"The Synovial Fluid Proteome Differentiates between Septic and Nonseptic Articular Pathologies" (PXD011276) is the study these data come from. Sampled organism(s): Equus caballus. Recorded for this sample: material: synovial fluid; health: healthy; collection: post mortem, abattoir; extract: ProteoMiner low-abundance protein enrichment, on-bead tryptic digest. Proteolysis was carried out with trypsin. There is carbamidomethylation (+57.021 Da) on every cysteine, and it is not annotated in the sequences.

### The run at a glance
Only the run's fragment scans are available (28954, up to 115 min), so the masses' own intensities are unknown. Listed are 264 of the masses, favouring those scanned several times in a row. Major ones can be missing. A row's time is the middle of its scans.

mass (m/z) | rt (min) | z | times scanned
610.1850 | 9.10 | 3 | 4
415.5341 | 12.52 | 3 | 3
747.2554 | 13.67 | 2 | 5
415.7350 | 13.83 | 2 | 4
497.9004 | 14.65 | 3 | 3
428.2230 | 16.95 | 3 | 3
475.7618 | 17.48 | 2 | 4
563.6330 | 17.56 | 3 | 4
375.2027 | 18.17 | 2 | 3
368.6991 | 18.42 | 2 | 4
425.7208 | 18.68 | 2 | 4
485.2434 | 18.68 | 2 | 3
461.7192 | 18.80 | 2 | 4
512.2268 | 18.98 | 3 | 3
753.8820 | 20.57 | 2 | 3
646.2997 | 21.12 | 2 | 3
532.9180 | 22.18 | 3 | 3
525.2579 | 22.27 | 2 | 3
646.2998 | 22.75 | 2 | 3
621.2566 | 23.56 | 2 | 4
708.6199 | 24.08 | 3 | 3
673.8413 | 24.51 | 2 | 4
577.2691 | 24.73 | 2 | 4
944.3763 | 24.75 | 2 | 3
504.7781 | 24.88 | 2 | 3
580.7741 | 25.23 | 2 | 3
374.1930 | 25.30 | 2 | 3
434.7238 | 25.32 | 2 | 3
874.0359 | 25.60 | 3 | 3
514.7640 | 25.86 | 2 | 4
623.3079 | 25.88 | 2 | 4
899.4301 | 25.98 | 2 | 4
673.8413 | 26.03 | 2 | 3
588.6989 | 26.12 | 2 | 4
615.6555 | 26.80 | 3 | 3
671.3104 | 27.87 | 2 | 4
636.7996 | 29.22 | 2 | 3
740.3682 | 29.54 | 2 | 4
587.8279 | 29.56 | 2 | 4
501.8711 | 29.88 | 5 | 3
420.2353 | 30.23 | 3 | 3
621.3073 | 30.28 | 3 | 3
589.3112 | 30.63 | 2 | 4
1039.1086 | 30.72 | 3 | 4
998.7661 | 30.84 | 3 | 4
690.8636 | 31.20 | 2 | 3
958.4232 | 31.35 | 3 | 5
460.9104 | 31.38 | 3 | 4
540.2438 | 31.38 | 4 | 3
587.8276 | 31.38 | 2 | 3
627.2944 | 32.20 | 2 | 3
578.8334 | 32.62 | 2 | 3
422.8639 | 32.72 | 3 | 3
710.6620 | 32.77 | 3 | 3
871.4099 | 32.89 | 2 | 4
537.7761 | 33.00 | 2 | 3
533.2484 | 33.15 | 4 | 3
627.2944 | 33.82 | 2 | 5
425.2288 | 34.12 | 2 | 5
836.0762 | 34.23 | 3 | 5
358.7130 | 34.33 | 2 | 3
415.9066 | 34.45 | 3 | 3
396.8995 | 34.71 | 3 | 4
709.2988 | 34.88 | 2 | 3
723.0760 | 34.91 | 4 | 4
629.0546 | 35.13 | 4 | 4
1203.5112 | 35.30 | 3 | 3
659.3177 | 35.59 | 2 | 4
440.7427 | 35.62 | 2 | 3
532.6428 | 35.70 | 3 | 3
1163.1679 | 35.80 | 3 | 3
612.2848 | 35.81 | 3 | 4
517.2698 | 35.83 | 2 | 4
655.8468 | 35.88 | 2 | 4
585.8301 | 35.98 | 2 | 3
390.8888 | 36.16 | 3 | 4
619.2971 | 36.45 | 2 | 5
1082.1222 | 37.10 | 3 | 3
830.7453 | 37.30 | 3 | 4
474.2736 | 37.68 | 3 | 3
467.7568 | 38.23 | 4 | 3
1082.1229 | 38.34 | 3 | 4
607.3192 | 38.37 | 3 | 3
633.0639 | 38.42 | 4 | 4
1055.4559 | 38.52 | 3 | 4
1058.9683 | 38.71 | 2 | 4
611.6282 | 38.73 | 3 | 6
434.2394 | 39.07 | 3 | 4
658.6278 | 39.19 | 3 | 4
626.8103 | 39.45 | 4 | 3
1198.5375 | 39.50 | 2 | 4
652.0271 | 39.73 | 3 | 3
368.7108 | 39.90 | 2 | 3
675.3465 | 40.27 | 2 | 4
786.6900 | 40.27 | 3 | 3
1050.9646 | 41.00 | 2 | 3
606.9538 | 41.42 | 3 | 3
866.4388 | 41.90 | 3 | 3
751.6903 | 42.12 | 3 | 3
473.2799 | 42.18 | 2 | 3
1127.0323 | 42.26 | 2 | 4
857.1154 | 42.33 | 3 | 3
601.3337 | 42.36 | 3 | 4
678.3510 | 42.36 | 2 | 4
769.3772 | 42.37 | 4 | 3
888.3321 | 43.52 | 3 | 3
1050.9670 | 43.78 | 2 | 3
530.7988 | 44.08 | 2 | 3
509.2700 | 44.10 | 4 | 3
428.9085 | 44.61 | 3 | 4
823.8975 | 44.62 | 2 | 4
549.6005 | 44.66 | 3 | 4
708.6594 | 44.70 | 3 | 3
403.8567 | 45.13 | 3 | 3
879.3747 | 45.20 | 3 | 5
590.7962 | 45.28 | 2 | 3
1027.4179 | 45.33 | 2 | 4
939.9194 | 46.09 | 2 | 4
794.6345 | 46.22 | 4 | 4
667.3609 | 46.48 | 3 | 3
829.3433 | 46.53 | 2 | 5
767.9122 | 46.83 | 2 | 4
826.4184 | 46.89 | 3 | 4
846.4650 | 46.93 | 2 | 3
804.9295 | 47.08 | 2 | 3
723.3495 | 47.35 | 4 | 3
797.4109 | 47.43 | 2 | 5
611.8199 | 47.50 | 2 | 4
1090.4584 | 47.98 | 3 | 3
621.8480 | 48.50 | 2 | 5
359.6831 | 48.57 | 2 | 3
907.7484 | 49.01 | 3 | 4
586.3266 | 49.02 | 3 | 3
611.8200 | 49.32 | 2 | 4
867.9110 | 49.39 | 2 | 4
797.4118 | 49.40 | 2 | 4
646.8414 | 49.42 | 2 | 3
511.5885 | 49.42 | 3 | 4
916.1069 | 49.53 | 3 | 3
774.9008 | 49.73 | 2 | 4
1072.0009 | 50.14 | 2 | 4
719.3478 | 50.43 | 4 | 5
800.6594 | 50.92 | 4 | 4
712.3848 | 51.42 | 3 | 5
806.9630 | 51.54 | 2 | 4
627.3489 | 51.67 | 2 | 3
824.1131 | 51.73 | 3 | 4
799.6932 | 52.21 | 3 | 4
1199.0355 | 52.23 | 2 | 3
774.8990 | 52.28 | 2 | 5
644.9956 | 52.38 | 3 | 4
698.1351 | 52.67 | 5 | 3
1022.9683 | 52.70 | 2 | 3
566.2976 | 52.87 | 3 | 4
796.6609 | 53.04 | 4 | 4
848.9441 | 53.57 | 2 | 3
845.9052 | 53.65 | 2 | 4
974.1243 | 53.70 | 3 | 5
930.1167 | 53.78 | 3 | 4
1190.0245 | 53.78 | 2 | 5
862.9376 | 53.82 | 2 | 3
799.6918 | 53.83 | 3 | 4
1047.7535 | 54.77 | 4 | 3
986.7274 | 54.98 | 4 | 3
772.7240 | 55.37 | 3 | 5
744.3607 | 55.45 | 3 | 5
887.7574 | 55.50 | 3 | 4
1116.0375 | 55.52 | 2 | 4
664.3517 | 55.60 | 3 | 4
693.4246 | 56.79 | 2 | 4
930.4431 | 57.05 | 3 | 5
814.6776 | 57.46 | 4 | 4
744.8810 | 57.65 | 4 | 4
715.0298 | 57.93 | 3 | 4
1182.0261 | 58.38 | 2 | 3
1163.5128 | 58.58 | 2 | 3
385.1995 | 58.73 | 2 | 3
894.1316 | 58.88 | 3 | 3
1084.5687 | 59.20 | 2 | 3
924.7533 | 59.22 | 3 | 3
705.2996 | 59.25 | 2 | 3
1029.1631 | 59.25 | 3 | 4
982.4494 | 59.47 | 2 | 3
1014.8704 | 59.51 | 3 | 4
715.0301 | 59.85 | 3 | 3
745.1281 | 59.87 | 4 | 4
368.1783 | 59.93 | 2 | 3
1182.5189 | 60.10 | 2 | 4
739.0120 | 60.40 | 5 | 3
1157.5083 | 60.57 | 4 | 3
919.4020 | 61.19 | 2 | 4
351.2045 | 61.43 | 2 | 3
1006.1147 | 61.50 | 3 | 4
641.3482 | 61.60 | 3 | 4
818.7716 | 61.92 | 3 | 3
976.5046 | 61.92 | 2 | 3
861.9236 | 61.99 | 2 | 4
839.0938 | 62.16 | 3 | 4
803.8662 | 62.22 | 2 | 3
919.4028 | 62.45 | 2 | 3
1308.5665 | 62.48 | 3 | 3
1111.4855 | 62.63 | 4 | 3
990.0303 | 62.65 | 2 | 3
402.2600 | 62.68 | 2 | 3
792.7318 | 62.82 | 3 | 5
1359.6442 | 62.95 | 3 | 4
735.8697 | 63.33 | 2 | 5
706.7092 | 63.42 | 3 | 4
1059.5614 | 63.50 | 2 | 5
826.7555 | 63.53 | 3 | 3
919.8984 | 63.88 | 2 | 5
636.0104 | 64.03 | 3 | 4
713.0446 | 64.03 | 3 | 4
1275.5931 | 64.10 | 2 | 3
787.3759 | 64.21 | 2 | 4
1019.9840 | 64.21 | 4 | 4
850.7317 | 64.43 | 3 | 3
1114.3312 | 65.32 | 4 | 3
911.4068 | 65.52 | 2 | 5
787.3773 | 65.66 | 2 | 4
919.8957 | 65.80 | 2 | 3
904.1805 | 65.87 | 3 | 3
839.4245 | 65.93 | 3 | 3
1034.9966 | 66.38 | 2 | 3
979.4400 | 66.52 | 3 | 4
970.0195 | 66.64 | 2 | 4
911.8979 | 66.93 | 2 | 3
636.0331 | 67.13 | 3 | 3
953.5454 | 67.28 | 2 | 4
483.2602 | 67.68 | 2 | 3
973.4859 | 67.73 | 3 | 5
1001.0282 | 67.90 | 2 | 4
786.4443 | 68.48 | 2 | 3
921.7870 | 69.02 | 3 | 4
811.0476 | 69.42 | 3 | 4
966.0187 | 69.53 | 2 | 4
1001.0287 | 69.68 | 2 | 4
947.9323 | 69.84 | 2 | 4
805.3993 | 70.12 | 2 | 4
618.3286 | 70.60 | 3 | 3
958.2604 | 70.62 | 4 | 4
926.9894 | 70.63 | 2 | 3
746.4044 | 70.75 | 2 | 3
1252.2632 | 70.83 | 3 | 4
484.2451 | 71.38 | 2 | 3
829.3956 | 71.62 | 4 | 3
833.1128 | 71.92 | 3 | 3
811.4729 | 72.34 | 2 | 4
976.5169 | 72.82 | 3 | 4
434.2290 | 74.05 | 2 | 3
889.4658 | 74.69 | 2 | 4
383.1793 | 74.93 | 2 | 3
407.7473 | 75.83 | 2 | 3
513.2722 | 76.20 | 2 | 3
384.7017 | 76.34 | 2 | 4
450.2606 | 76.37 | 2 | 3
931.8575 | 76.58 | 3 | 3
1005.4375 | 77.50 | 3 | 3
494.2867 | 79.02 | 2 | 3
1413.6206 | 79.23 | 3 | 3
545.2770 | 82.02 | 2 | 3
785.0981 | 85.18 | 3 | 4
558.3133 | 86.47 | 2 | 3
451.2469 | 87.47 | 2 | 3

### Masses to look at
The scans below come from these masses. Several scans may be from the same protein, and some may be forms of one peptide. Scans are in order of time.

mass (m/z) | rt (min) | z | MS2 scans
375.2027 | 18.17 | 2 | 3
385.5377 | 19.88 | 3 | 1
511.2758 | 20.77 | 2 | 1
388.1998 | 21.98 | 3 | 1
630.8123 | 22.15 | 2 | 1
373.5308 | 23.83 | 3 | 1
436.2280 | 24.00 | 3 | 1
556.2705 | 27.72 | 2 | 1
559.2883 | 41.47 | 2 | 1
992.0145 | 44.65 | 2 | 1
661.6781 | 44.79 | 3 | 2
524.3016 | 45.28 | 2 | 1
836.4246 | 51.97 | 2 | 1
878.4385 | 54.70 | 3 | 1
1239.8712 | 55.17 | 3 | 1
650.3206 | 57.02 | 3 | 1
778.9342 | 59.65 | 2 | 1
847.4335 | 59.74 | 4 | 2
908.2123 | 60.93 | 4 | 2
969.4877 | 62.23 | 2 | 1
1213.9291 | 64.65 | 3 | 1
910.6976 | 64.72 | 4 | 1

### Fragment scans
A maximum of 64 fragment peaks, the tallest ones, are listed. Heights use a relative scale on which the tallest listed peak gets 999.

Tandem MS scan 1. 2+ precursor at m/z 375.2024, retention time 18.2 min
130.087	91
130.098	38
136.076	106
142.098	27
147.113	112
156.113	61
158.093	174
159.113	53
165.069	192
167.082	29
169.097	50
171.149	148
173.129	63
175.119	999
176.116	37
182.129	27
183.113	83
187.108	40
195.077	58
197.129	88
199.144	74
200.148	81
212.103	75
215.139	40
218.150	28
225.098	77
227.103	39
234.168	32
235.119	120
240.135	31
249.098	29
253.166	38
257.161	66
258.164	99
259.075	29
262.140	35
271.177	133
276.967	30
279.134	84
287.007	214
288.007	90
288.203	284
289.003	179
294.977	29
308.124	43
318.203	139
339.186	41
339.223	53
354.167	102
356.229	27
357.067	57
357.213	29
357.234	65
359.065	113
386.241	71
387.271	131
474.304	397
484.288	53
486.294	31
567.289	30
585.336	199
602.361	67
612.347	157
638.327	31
Interpreted peaks:
175.119	y1+
288.203	y2+
387.271	y3+
474.304	y4+
158.093	y1-NH3+
271.177	y2-NH3+
Call: GSMSVLR
Confidence in the match: medium

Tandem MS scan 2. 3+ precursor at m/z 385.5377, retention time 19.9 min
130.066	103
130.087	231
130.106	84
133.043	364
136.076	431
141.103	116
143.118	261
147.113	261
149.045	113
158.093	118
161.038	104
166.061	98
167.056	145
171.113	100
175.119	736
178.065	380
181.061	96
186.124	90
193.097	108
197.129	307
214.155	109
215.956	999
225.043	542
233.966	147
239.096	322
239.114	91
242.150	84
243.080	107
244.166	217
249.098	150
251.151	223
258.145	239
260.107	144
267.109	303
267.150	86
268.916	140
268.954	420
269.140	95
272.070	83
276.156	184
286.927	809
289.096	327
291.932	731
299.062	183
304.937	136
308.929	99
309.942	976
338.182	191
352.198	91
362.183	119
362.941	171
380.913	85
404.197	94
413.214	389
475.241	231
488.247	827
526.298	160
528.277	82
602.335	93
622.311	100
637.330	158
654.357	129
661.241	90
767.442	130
Interpreted peaks:
147.113	y1+
276.156	y2+
413.214	y3+
526.298	y4+
654.357	y5+
767.442	y6+
260.107	b2+
130.087	y1-NH3+
258.145	y2-H2O+
637.330	y5-NH3+
133.043	imm. C(cam)
Call: VCQIQIHEK
Confidence in the match: fairly high

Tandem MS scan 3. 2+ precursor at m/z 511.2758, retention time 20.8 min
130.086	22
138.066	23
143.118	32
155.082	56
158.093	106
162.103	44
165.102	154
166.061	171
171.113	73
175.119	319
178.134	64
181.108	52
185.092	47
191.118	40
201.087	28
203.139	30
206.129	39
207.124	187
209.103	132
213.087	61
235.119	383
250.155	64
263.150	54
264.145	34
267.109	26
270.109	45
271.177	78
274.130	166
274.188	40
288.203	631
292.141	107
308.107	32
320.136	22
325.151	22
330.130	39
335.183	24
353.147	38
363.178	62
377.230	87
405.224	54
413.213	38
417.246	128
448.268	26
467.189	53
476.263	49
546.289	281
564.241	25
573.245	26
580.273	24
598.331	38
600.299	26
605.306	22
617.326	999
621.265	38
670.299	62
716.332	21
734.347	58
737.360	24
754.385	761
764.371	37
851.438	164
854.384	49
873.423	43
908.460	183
Interpreted peaks:
175.119	y1+
288.203	y2+
417.246	y3+
546.289	y4+
617.326	y5+
754.385	y6+
851.438	y7+
908.460	y8+
171.113	b2+
405.224	b4+
476.263	b5+
605.306	b6+
734.347	b7+
158.093	y1-NH3+
271.177	y2-NH3+
600.299	y5-NH3+
737.360	y6-NH3+
250.155	b3-H2O+
716.332	b7-H2O+
143.118	a2+
377.230	a4+
448.268	a5+
155.082	internal GP
181.108	internal HA-CO
201.087	internal AE
207.124	internal PH-CO
209.103	internal HA
235.119	internal PH
292.141	internal GPH
330.130	internal AEE
363.178	internal GPHA
467.189	internal HAEE
564.241	internal PHAEE
Call: LGPHAEELR
Confidence in the match: high

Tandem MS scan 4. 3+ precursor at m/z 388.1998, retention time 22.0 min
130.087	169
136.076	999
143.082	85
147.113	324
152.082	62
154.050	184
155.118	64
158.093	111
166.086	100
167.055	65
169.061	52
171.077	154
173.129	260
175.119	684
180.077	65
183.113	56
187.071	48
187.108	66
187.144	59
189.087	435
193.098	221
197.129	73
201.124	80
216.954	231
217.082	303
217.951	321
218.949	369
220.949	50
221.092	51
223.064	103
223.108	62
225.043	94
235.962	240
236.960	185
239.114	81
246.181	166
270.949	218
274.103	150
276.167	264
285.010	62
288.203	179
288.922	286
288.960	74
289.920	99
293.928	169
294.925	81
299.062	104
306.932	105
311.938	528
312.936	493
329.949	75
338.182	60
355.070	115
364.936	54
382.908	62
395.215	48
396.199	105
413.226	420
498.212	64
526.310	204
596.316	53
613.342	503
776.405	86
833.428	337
Interpreted peaks:
175.119	y1+
276.167	y2+
413.226	y3+
526.310	y4+
613.342	y5+
776.405	y6+
833.428	y7+
201.124	b2+
158.093	y1-NH3+
395.215	y3-H2O+
396.199	y3-NH3+
596.316	y5-NH3+
183.113	b2-H2O+
173.129	a2+
274.103	internal SEG
338.182	internal SIH
136.076	imm. Y
Call: LSEGYSIHTR
Confidence in the match: high

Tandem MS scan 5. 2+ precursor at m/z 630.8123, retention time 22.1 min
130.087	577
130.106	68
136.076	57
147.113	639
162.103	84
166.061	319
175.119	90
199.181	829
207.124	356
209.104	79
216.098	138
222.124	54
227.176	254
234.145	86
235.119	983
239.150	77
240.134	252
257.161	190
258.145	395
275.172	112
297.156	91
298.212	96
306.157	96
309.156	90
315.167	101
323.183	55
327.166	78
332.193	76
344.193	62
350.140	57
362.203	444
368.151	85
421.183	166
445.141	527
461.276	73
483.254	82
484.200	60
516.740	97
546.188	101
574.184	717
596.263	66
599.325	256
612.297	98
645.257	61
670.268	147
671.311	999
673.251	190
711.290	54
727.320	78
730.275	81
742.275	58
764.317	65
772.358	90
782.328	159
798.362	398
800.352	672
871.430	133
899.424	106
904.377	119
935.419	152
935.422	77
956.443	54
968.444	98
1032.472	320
Interpreted peaks:
147.113	y1+
275.172	y2+
362.203	y3+
461.276	y4+
227.176	b2+
671.311	b6+
800.352	b7+
899.424	b8+
130.087	y1-NH3+
257.161	y2-H2O+
258.145	y2-NH3+
344.193	y3-H2O+
711.290	y6-H2O+
968.444	b9-H2O+
199.181	a2+
772.358	a7+
871.430	a8+
207.124	internal PH-CO
209.104	internal HA
216.098	internal SQ
235.119	internal PH
297.156	internal VSQ-H2O
306.157	internal PHA
315.167	internal VSQ
445.141	internal PHAD[Cation:Al]
574.184	internal PHAD[Cation:Al]E
673.251	internal PHAD[Cation:Al]EV
Call: LLPHADEVSQK, carrying an aluminium ion in place of three protons (+23.958 Da) at an undetermined site
Confidence in the match: fairly high

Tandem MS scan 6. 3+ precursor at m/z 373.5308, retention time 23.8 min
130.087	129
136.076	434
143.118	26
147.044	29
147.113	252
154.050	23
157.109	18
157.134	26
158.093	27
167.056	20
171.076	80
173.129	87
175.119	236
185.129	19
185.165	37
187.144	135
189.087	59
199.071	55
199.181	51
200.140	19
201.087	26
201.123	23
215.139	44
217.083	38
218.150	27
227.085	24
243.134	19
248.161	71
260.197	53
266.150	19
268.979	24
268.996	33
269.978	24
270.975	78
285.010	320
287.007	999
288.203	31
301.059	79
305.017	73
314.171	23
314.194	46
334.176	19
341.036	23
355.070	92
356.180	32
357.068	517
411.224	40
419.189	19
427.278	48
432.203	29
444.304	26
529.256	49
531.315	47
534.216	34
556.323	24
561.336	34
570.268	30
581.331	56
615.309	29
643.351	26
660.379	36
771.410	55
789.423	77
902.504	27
Interpreted peaks:
175.119	y1+
444.304	y3+
660.379	y5+
789.423	y6+
902.504	y7+
217.083	b2+
157.109	y1-H2O+
158.093	y1-NH3+
314.194	y2-NH3+
427.278	y3-NH3+
556.323	y4-NH3+
643.351	y5-NH3+
771.410	y6-H2O+
199.071	b2-H2O+
189.087	a2+
Call: ESIESEIRR
Confidence in the match: fairly high

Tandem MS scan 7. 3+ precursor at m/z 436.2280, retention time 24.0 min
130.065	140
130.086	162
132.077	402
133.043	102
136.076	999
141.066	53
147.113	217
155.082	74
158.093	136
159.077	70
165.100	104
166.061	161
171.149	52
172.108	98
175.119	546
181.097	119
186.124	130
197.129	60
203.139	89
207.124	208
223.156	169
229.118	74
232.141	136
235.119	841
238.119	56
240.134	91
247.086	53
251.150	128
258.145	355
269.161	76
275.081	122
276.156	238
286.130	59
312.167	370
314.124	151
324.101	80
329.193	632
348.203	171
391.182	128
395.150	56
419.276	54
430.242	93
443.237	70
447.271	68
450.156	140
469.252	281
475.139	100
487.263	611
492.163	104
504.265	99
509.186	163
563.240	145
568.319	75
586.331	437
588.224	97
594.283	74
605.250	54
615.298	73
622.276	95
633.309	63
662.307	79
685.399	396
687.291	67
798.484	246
Interpreted peaks:
175.119	y1+
232.141	y2+
329.193	y3+
165.100	y3++
430.242	y4+
487.263	y5+
586.331	y6+
685.399	y7+
798.484	y8+
275.081	b2+
622.276	b5+
158.093	y1-NH3+
312.167	y3-NH3+
469.252	y5-H2O+
568.319	y6-H2O+
492.163	b4-NH3+
605.250	b5-NH3+
247.086	a2+
594.283	a5+
141.066	internal GT-H2O
155.082	internal PG
159.077	internal GT
207.124	internal PH-CO
223.156	internal HI-CO
235.119	internal PH
240.134	internal VGT-H2O
251.150	internal HI
258.145	internal VGT
348.203	internal PHI
395.150	internal CPH
447.271	internal PHIV
133.043	imm. C(cam)
Call: NCPHIVVGTPGR
Confidence in the match: high

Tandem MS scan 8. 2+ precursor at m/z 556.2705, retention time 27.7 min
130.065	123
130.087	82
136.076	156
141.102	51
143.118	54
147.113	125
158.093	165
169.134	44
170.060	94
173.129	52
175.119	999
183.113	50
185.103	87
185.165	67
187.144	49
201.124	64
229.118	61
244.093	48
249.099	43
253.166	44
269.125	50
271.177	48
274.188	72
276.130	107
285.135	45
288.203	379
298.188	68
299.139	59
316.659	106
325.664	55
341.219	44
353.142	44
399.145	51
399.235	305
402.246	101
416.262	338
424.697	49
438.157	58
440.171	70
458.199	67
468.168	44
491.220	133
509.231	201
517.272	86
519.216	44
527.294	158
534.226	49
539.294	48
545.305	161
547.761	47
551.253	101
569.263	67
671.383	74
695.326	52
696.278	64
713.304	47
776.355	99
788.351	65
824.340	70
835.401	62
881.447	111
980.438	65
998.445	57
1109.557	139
Interpreted peaks:
175.119	y1+
288.203	y2+
416.262	y3+
569.263	y4+
285.135	y4++
998.445	y8+
229.118	b2+
696.278	b6+
824.340	b7+
158.093	y1-NH3+
271.177	y2-NH3+
399.235	y3-NH3+
551.253	y4-H2O+
276.130	y4-H2O++
325.664	y5-H2O++
980.438	y8-H2O+
201.124	a2+
547.761	precursor-NH3++
244.093	internal DQ
468.168	internal QSVE[Cation:Al]
Call: IDQSVEQLR and an aluminium ion in place of three protons (+23.958 Da), position not fixed by the fragments
Confidence in the match: fairly high

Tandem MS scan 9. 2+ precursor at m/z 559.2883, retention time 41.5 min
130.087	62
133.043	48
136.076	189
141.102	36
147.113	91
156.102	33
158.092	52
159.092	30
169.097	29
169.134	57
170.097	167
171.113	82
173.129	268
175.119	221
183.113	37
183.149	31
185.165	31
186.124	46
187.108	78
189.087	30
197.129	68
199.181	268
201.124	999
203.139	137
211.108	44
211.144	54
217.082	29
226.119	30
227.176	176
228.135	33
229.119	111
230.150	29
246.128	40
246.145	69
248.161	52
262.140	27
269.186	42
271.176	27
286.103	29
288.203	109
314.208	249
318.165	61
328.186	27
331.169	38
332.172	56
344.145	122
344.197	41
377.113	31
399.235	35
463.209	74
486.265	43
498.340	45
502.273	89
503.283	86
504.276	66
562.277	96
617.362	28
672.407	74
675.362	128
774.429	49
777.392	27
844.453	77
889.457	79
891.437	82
Interpreted peaks:
175.119	y1+
463.209	y3+
562.277	y4+
675.362	y5+
774.429	y6+
889.457	y7+
229.119	b2+
344.145	b3+
158.092	y1-NH3+
211.108	b2-H2O+
201.124	a2+
328.186	internal IDV
133.043	imm. C(cam)
Call: DIDVLVCQR
Confidence in the match: high

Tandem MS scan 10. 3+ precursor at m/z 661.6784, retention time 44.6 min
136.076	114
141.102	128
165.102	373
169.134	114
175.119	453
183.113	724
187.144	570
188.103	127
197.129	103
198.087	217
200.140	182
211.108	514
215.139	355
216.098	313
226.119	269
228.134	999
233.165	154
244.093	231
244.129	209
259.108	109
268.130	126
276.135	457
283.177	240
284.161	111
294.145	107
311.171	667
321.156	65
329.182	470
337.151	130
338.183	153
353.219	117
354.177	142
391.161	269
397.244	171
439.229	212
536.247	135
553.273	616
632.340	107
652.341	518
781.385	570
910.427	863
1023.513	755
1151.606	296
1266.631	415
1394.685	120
Interpreted peaks:
175.119	y1+
338.183	y2+
439.229	y3+
553.273	y4+
652.341	y5+
781.385	y6+
910.427	y7+
1023.513	y8+
1151.606	y9+
1266.631	y10+
1394.685	y11+
228.134	b2+
329.182	b3+
321.156	y2-NH3+
536.247	y4-NH3+
211.108	b2-NH3+
311.171	b3-H2O+
200.140	a2+
187.144	internal TL-CO
188.103	internal NT-CO
197.129	internal TL-H2O
198.087	internal NT-H2O
215.139	internal TL
216.098	internal NT
244.093	internal QD
244.129	internal DK
276.135	internal FQ
391.161	internal FQD
136.076	imm. Y
Call: LNTLFQDKLEEVNTYR
Confidence in the match: high

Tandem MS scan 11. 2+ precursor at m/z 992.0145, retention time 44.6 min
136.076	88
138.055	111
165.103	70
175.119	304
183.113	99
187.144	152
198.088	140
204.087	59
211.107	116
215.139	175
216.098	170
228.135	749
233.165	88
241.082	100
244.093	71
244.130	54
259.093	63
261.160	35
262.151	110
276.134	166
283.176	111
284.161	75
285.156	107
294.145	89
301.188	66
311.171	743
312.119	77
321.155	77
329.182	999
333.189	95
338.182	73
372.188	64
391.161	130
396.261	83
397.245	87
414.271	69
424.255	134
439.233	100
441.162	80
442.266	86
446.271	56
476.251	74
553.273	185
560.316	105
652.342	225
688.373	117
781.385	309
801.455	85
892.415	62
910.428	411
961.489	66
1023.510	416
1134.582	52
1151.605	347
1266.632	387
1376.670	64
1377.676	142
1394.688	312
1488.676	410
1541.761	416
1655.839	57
Same neutral mass as scan 10, at another charge and at about the same time. Shared peaks include scan 10's y4+, y5+, y6+, y7+, y8+, y9+, y10+ and y11+.
Interpreted peaks:
175.119	y1+
338.182	y2+
439.233	y3+
553.273	y4+
652.342	y5+
781.385	y6+
910.428	y7+
1023.510	y8+
1151.605	y9+
1266.632	y10+
1394.688	y11+
1541.761	y12+
228.135	b2+
329.182	b3+
442.266	b4+
321.155	y2-NH3+
892.415	y7-H2O+
1134.582	y9-NH3+
1376.670	y11-H2O+
1377.676	y11-NH3+
211.107	b2-NH3+
311.171	b3-H2O+
424.255	b4-H2O+
301.188	a3+
414.271	a4+
187.144	internal TL-CO
198.088	internal NT-H2O
215.139	internal TL
216.098	internal NT
233.165	internal LF-CO
241.082	internal EE-H2O
244.093	internal QD
244.130	internal DK
259.093	internal EE
261.160	internal LF
276.134	internal FQ
372.188	internal QDK
391.161	internal FQD
476.251	internal NTLF
136.076	imm. Y
Call: LNTLFQDKLEEVNTYR
Confidence in the match: high

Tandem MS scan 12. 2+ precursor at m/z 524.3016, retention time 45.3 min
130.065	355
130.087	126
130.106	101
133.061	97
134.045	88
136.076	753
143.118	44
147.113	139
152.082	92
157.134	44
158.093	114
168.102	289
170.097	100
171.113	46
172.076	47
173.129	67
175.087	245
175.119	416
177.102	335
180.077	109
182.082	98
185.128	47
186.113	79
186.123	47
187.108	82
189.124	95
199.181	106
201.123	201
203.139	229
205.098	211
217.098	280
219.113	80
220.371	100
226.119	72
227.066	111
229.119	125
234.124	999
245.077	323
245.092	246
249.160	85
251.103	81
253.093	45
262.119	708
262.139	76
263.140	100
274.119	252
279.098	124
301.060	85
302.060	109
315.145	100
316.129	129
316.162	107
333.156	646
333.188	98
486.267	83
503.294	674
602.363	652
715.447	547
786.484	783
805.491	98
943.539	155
Interpreted peaks:
175.119	y1+
333.188	y3+
503.294	y5+
602.363	y6+
715.447	y7+
786.484	y8+
262.119	b2+
333.156	b3+
158.093	y1-NH3+
316.162	y3-NH3+
486.267	y5-NH3+
245.092	b2-NH3+
315.145	b3-H2O+
316.129	b3-NH3+
234.124	a2+
143.118	internal GL-CO
157.134	internal AL-CO
171.113	internal GL
185.128	internal AL
219.113	internal FA
Call: NFALVGLGTR
Confidence in the match: high

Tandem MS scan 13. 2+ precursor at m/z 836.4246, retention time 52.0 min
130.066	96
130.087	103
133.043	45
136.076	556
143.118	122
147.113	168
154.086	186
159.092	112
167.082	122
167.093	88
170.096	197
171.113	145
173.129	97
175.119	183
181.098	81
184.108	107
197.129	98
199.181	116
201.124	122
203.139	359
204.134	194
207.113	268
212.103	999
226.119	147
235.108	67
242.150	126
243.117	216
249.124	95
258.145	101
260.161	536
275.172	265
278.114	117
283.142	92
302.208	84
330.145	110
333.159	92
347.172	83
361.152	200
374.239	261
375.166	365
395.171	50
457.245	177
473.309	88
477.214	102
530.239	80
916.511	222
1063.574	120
Interpreted peaks:
147.113	y1+
204.134	y2+
275.172	y3+
374.239	y4+
473.309	y5+
916.511	y10+
1063.574	y11+
235.108	b2+
130.087	y1-NH3+
258.145	y3-NH3+
207.113	a2+
375.166	internal PNY
136.076	imm. Y
Call: SFPNYFGGSEIVVAGK
Confidence in the match: high

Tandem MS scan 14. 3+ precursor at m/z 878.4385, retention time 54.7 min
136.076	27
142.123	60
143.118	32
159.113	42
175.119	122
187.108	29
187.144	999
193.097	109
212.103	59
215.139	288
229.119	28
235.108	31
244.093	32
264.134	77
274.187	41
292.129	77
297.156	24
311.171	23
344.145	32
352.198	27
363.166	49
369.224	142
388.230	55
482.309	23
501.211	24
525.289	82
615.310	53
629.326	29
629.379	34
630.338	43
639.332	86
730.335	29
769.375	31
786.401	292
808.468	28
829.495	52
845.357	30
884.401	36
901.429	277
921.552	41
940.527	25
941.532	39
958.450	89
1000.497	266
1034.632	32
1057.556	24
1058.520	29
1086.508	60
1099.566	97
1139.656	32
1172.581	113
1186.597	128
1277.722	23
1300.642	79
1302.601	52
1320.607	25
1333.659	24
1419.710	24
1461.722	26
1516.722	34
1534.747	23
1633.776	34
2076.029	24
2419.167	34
Interpreted peaks:
175.119	y1+
274.187	y2+
388.230	y3+
525.289	y4+
639.332	y5+
786.401	y6+
901.429	y7+
1000.497	y8+
1099.566	y9+
1186.597	y10+
1333.659	y11+
1461.722	y12+
2076.029	y17+
2419.167	y20+
215.139	b2+
1057.556	b9+
1172.581	b10+
1300.642	b11+
1534.747	b13+
769.375	y6-NH3+
884.401	y7-NH3+
1516.722	b13-H2O+
187.144	a2+
159.113	internal SV-CO
187.108	internal SV
235.108	internal FS
244.093	internal DQ
344.145	internal LDD
363.166	internal QFS
Call: TILDDLRTEDQFSVVDFNHNVR
Confidence in the match: high
Another precursor seems to contribute: VEVRPQVLIQDESPNVTVFIPPR (3+, m/z 878.16): b2+ 229.119, y3+ 369.224, y4+ 482.309, y5+ 629.379, b7+ 808.468, y7+ 829.495, b8+ 921.552, b9+ 1034.632, y10+ 1139.656, b11+ 1277.722

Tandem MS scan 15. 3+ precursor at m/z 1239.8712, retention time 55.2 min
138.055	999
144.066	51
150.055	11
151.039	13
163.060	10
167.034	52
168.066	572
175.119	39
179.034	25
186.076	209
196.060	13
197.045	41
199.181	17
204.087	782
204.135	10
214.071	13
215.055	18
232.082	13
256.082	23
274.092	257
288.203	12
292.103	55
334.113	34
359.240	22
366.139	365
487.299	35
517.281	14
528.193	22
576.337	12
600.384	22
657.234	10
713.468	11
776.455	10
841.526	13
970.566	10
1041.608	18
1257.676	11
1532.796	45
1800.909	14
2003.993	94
Interpreted peaks:
175.119	y1+
288.203	y2+
359.240	y3+
487.299	y4+
600.384	y5+
713.468	y6+
841.526	y7+
970.566	y8+
1041.608	y9+
1257.676	y11+
138.055	oxonium HexNAc fragment
144.066	oxonium HexNAc fragment
168.066	oxonium HexNAc-2H2O
186.076	oxonium HexNAc-H2O
204.087	oxonium HexNAc
366.139	oxonium HexHexNAc
528.193	oxonium Hex2HexNAc
1800.909	Y0+
2003.993	Y1+
Call: AENQTSEAEQLIQAIR carrying about 1915 Da of N-glycan of unsettled composition, taking the precursor as the M+2 isotope peak
Confidence in the match: fairly high

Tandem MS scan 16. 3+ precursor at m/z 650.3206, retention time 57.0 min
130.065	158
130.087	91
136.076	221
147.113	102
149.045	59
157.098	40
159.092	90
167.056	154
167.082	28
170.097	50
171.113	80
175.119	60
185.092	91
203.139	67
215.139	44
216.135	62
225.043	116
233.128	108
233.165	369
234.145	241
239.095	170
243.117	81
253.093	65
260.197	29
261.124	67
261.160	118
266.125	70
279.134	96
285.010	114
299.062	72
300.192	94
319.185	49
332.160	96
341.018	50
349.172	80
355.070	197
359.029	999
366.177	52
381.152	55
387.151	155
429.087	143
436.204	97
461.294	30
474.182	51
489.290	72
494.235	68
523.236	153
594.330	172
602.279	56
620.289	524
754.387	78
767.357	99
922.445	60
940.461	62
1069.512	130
Interpreted peaks:
147.113	y1+
234.145	y2+
349.172	y3+
436.204	y4+
523.236	y5+
620.289	y6+
767.357	y7+
261.160	b2+
754.387	b6+
940.461	b7+
1069.512	b8+
130.087	y1-NH3+
216.135	y2-H2O+
602.279	y6-H2O+
233.165	a2+
332.160	internal FPS
366.177	internal LDH
381.152	internal DHQ
387.151	internal PSSD
474.182	internal PSSDS
494.235	internal LDHQ
159.092	imm. W
Call: FLLDHQWELFPSSDSK
Confidence in the match: high

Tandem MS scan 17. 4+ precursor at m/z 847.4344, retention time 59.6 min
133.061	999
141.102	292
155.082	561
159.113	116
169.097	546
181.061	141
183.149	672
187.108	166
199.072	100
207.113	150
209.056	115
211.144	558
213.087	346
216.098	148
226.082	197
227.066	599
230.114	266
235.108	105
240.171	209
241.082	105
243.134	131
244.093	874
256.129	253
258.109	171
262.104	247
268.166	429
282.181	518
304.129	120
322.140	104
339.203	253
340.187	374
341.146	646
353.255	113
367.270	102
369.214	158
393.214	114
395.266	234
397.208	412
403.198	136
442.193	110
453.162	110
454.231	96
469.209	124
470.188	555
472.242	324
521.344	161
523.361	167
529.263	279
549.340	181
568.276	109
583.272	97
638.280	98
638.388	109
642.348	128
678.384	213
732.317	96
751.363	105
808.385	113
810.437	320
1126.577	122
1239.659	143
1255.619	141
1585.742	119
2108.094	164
Interpreted peaks:
133.061	y1+
262.104	y2+
472.242	y4+
529.263	y5+
642.348	y6+
810.437	y8+
187.108	b2+
568.276	b5+
1126.577	b10+
1255.619	b11+
1585.742	b14+
2108.094	b19+
244.093	y2-H2O+
454.231	y4-H2O+
169.097	b2-H2O+
256.129	b3-H2O+
403.198	b4-H2O+
159.113	a2+
268.166	internal LGP
282.181	internal PLA
304.129	internal SSF-H2O
322.140	internal SSF
339.203	internal PALG
340.187	internal PLE
341.146	internal PDQ
395.266	internal PLAL
397.208	internal ALPD
469.209	internal SSFF
470.188	internal PDQE
549.340	internal PALGPL
638.280	internal PDQEPA
Call: VSSFFSTLKEESQDKPLALPDQEPALGPLEN
Confidence in the match: fairly high

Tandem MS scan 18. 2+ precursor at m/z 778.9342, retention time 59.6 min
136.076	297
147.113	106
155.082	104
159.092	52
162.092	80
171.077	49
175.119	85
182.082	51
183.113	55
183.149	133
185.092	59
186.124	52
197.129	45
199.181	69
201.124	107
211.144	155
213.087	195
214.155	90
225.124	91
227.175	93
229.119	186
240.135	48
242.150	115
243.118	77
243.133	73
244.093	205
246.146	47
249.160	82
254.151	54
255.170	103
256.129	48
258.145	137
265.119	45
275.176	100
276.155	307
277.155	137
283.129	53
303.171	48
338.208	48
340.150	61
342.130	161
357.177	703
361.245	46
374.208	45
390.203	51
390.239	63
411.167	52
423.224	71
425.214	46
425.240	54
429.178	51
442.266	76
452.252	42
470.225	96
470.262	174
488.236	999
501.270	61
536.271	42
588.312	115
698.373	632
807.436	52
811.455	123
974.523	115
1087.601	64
Interpreted peaks:
147.113	y1+
276.155	y2+
488.236	y4+
698.373	y6+
811.455	y7+
974.523	y8+
1087.601	y9+
229.119	b2+
357.177	b3+
470.262	b4+
258.145	y2-H2O+
470.225	y4-H2O+
340.150	b3-NH3+
452.252	b4-H2O+
201.124	a2+
442.266	a4+
183.149	internal IP-CO
185.092	internal PD-CO
199.181	internal LI-CO
211.144	internal IP
213.087	internal PD
214.155	internal QL-CO
227.175	internal LI
242.150	internal QL
244.093	internal DQ
249.160	internal IY-CO
277.155	internal IY
342.130	internal PDE
374.208	internal YIP
390.239	internal LIY
423.224	internal PLPD
136.076	imm. Y
Call: LDQLIYIPLPDEK
Confidence in the match: high

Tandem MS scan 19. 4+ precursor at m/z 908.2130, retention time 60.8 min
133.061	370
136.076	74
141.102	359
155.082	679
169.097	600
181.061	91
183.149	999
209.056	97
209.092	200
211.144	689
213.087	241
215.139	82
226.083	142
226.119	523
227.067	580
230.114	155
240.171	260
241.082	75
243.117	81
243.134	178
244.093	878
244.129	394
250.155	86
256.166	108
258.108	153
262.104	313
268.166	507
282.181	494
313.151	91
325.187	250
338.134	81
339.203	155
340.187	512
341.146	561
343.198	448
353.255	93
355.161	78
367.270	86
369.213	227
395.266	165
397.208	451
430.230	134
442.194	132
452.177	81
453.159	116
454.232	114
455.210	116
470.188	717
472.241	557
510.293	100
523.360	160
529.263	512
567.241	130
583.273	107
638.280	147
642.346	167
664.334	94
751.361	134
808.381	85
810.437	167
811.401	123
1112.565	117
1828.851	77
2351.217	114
Against scan 17, the neutral mass is about 243.11 Da heavier. The peaks in common include that scan's y1+, y2+, y4+, y5+, y6+ and y8+. Shifted by that mass: that scan's b2+ to 430.230 (b4+ here), b5+ to 811.401 (b7+ here), b14+ to 1828.851 (b16+ here), b19+ to 2351.217 (b21+ here).
Interpreted peaks:
133.061	y1+
262.104	y2+
472.241	y4+
529.263	y5+
642.346	y6+
810.437	y8+
244.129	b2+
343.198	b3+
430.230	b4+
664.334	b6+
811.401	b7+
1112.565	b10+
1828.851	b16+
2351.217	b21+
244.093	y2-H2O+
454.232	y4-H2O+
455.210	y4-NH3+
226.119	b2-H2O+
325.187	b3-H2O+
268.166	internal LGP
282.181	internal PLA
339.203	internal PALG
340.187	internal PLE
341.146	internal PDQ
355.161	internal QEP
395.266	internal PLAL
397.208	internal ALPD
470.188	internal PDQE
567.241	internal PDQEP
638.280	internal PDQEPA
Call: DKVSSFFSTLKEESQDKPLALPDQEPALGPLEN
Confidence in the match: fairly high

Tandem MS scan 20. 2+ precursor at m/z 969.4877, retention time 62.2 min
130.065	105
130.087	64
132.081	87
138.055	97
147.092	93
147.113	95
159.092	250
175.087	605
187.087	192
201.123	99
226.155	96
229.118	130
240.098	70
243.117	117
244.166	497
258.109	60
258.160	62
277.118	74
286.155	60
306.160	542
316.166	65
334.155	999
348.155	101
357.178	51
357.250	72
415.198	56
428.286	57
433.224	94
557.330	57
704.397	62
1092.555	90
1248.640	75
Interpreted peaks:
147.113	y1+
244.166	y2+
357.250	y3+
428.286	y4+
557.330	y5+
704.397	y6+
1092.555	y10+
1248.640	y12+
334.155	b2+
433.224	b3+
130.087	y1-NH3+
226.155	y2-H2O+
306.160	a2+
201.123	internal VE-CO
229.118	internal VE
240.098	internal EQ-H2O
258.109	internal EQ
258.160	internal WV-CO
277.118	internal FE
286.155	internal WV
348.155	internal FEA
357.178	internal VEQ
415.198	internal WVE
159.092	imm. W
Call: FWVEQGVDSSVFEALPK
Confidence in the match: high

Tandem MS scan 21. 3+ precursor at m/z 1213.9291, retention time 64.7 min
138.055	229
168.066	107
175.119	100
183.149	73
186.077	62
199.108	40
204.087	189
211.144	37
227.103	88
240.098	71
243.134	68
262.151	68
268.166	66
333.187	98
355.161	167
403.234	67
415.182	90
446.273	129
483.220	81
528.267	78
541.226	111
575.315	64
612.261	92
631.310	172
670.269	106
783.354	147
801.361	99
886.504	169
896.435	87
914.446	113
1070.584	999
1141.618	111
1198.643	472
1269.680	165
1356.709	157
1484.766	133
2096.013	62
Interpreted peaks:
175.119	y1+
262.151	y2+
333.187	y3+
446.273	y4+
575.315	y5+
886.504	y8+
1070.584	y10+
1141.618	y11+
1198.643	y12+
1269.680	y13+
1356.709	y14+
1484.766	y16+
2096.013	y21+
801.361	b8+
914.446	b9+
541.226	b6-H2O+
670.269	b7-H2O+
783.354	b8-H2O+
896.435	b9-H2O+
183.149	internal LP-CO
199.108	internal PT
211.144	internal LP
227.103	internal EP
243.134	internal EL
268.166	internal PLG
355.161	internal PEQ
415.182	internal LGDE
483.220	internal PEQQ
612.261	internal PEQQE
631.310	internal PLGYAE
Call: EGSLGDELLPLGYAEPEQQEGASAGAPSPTLELASR
Confidence in the match: fairly high

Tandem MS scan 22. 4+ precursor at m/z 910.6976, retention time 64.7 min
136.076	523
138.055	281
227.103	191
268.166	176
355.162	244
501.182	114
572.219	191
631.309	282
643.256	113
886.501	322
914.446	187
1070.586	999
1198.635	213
The same neutral mass as scan 21, in a different charge state and at about the same time. Recurring here: that scan's b9+, y8+, y10+ and y12+.
Interpreted peaks:
886.501	y8+
1070.586	y10+
1198.635	y12+
914.446	b9+
227.103	internal EP
268.166	internal PLG
355.162	internal PEQ
631.309	internal PLGYAE
136.076	imm. Y
Call: EGSLGDELLPLGYAEPEQQEGASAGAPSPTLELASR
Confidence in the match: low

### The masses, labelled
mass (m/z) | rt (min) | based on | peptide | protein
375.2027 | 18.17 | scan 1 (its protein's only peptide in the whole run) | GSMSVLR (uncertain) | SCN10A, if the peptide is right (rests on one peptide)
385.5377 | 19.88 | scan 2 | VCQIQIHEK | RIGI
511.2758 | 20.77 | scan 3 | LGPHAEELR | APOA4
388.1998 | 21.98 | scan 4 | LSEGYSIHTR | PSMB1
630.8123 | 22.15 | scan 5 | LLPHADEVSQK with an aluminium ion in place of three protons (+23.958 Da); the site is not settled | APOA4
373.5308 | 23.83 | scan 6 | ESIESEIRR | VCP
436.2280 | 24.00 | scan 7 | NCPHIVVGTPGR | DDX39B
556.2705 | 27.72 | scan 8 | IDQSVEQLR with an aluminium ion in place of three protons (+23.958 Da) (unlocalised) | APOA4
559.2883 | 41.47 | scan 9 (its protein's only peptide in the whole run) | DIDVLVCQR | THEMIS2 (rests on one peptide)
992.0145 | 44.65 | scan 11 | LNTLFQDKLEEVNTYR | APOA4
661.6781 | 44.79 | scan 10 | LNTLFQDKLEEVNTYR | APOA4
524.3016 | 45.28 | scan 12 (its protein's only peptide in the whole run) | NFALVGLGTR | UBA7 (rests on one peptide)
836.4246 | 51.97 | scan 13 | SFPNYFGGSEIVVAGK | ITIH2
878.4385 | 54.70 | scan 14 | TILDDLRTEDQFSVVDFNHNVR | ITIH2
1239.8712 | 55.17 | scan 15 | AENQTSEAEQLIQAIR carrying about 1915 Da of N-glycan of unsettled composition, taking the precursor as the M+2 isotope peak | FGG
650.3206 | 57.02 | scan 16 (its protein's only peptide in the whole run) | FLLDHQWELFPSSDSK | ARHGAP1 (rests on one peptide)
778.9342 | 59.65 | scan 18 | LDQLIYIPLPDEK | VCP
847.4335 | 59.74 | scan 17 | VSSFFSTLKEESQDKPLALPDQEPALGPLEN | APOA4
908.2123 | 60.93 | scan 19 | DKVSSFFSTLKEESQDKPLALPDQEPALGPLEN | APOA4
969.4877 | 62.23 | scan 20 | FWVEQGVDSSVFEALPK | OAF
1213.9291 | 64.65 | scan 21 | EGSLGDELLPLGYAEPEQQEGASAGAPSPTLELASR | KCTD12
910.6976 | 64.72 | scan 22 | EGSLGDELLPLGYAEPEQQEGASAGAPSPTLELASR (uncertain) | KCTD12, if the peptide is right

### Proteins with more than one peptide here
- Scans 3, 5, 8, 10, 11, 17 and 19: 6 peptides of Apolipoprotein A-IV (APOA4, A0A5F5PEE6). These scans cover residues 58-73, 113-123, 135-143, 212-220 and 349-381 of its 381 residues.
- Scans 6 and 18: 2 peptides of Transitional endoplasmic reticulum ATPase (VCP, A0A3Q2HWP9). These scans cover residues 639-651 and 701-709 of its 804 residues.
- Scans 13 and 14: 2 peptides of Inter-alpha-trypsin inhibitor heavy chain 2 (ITIH2, F7DAF6). These scans cover residues 335-356 and 517-532 of its 946 residues.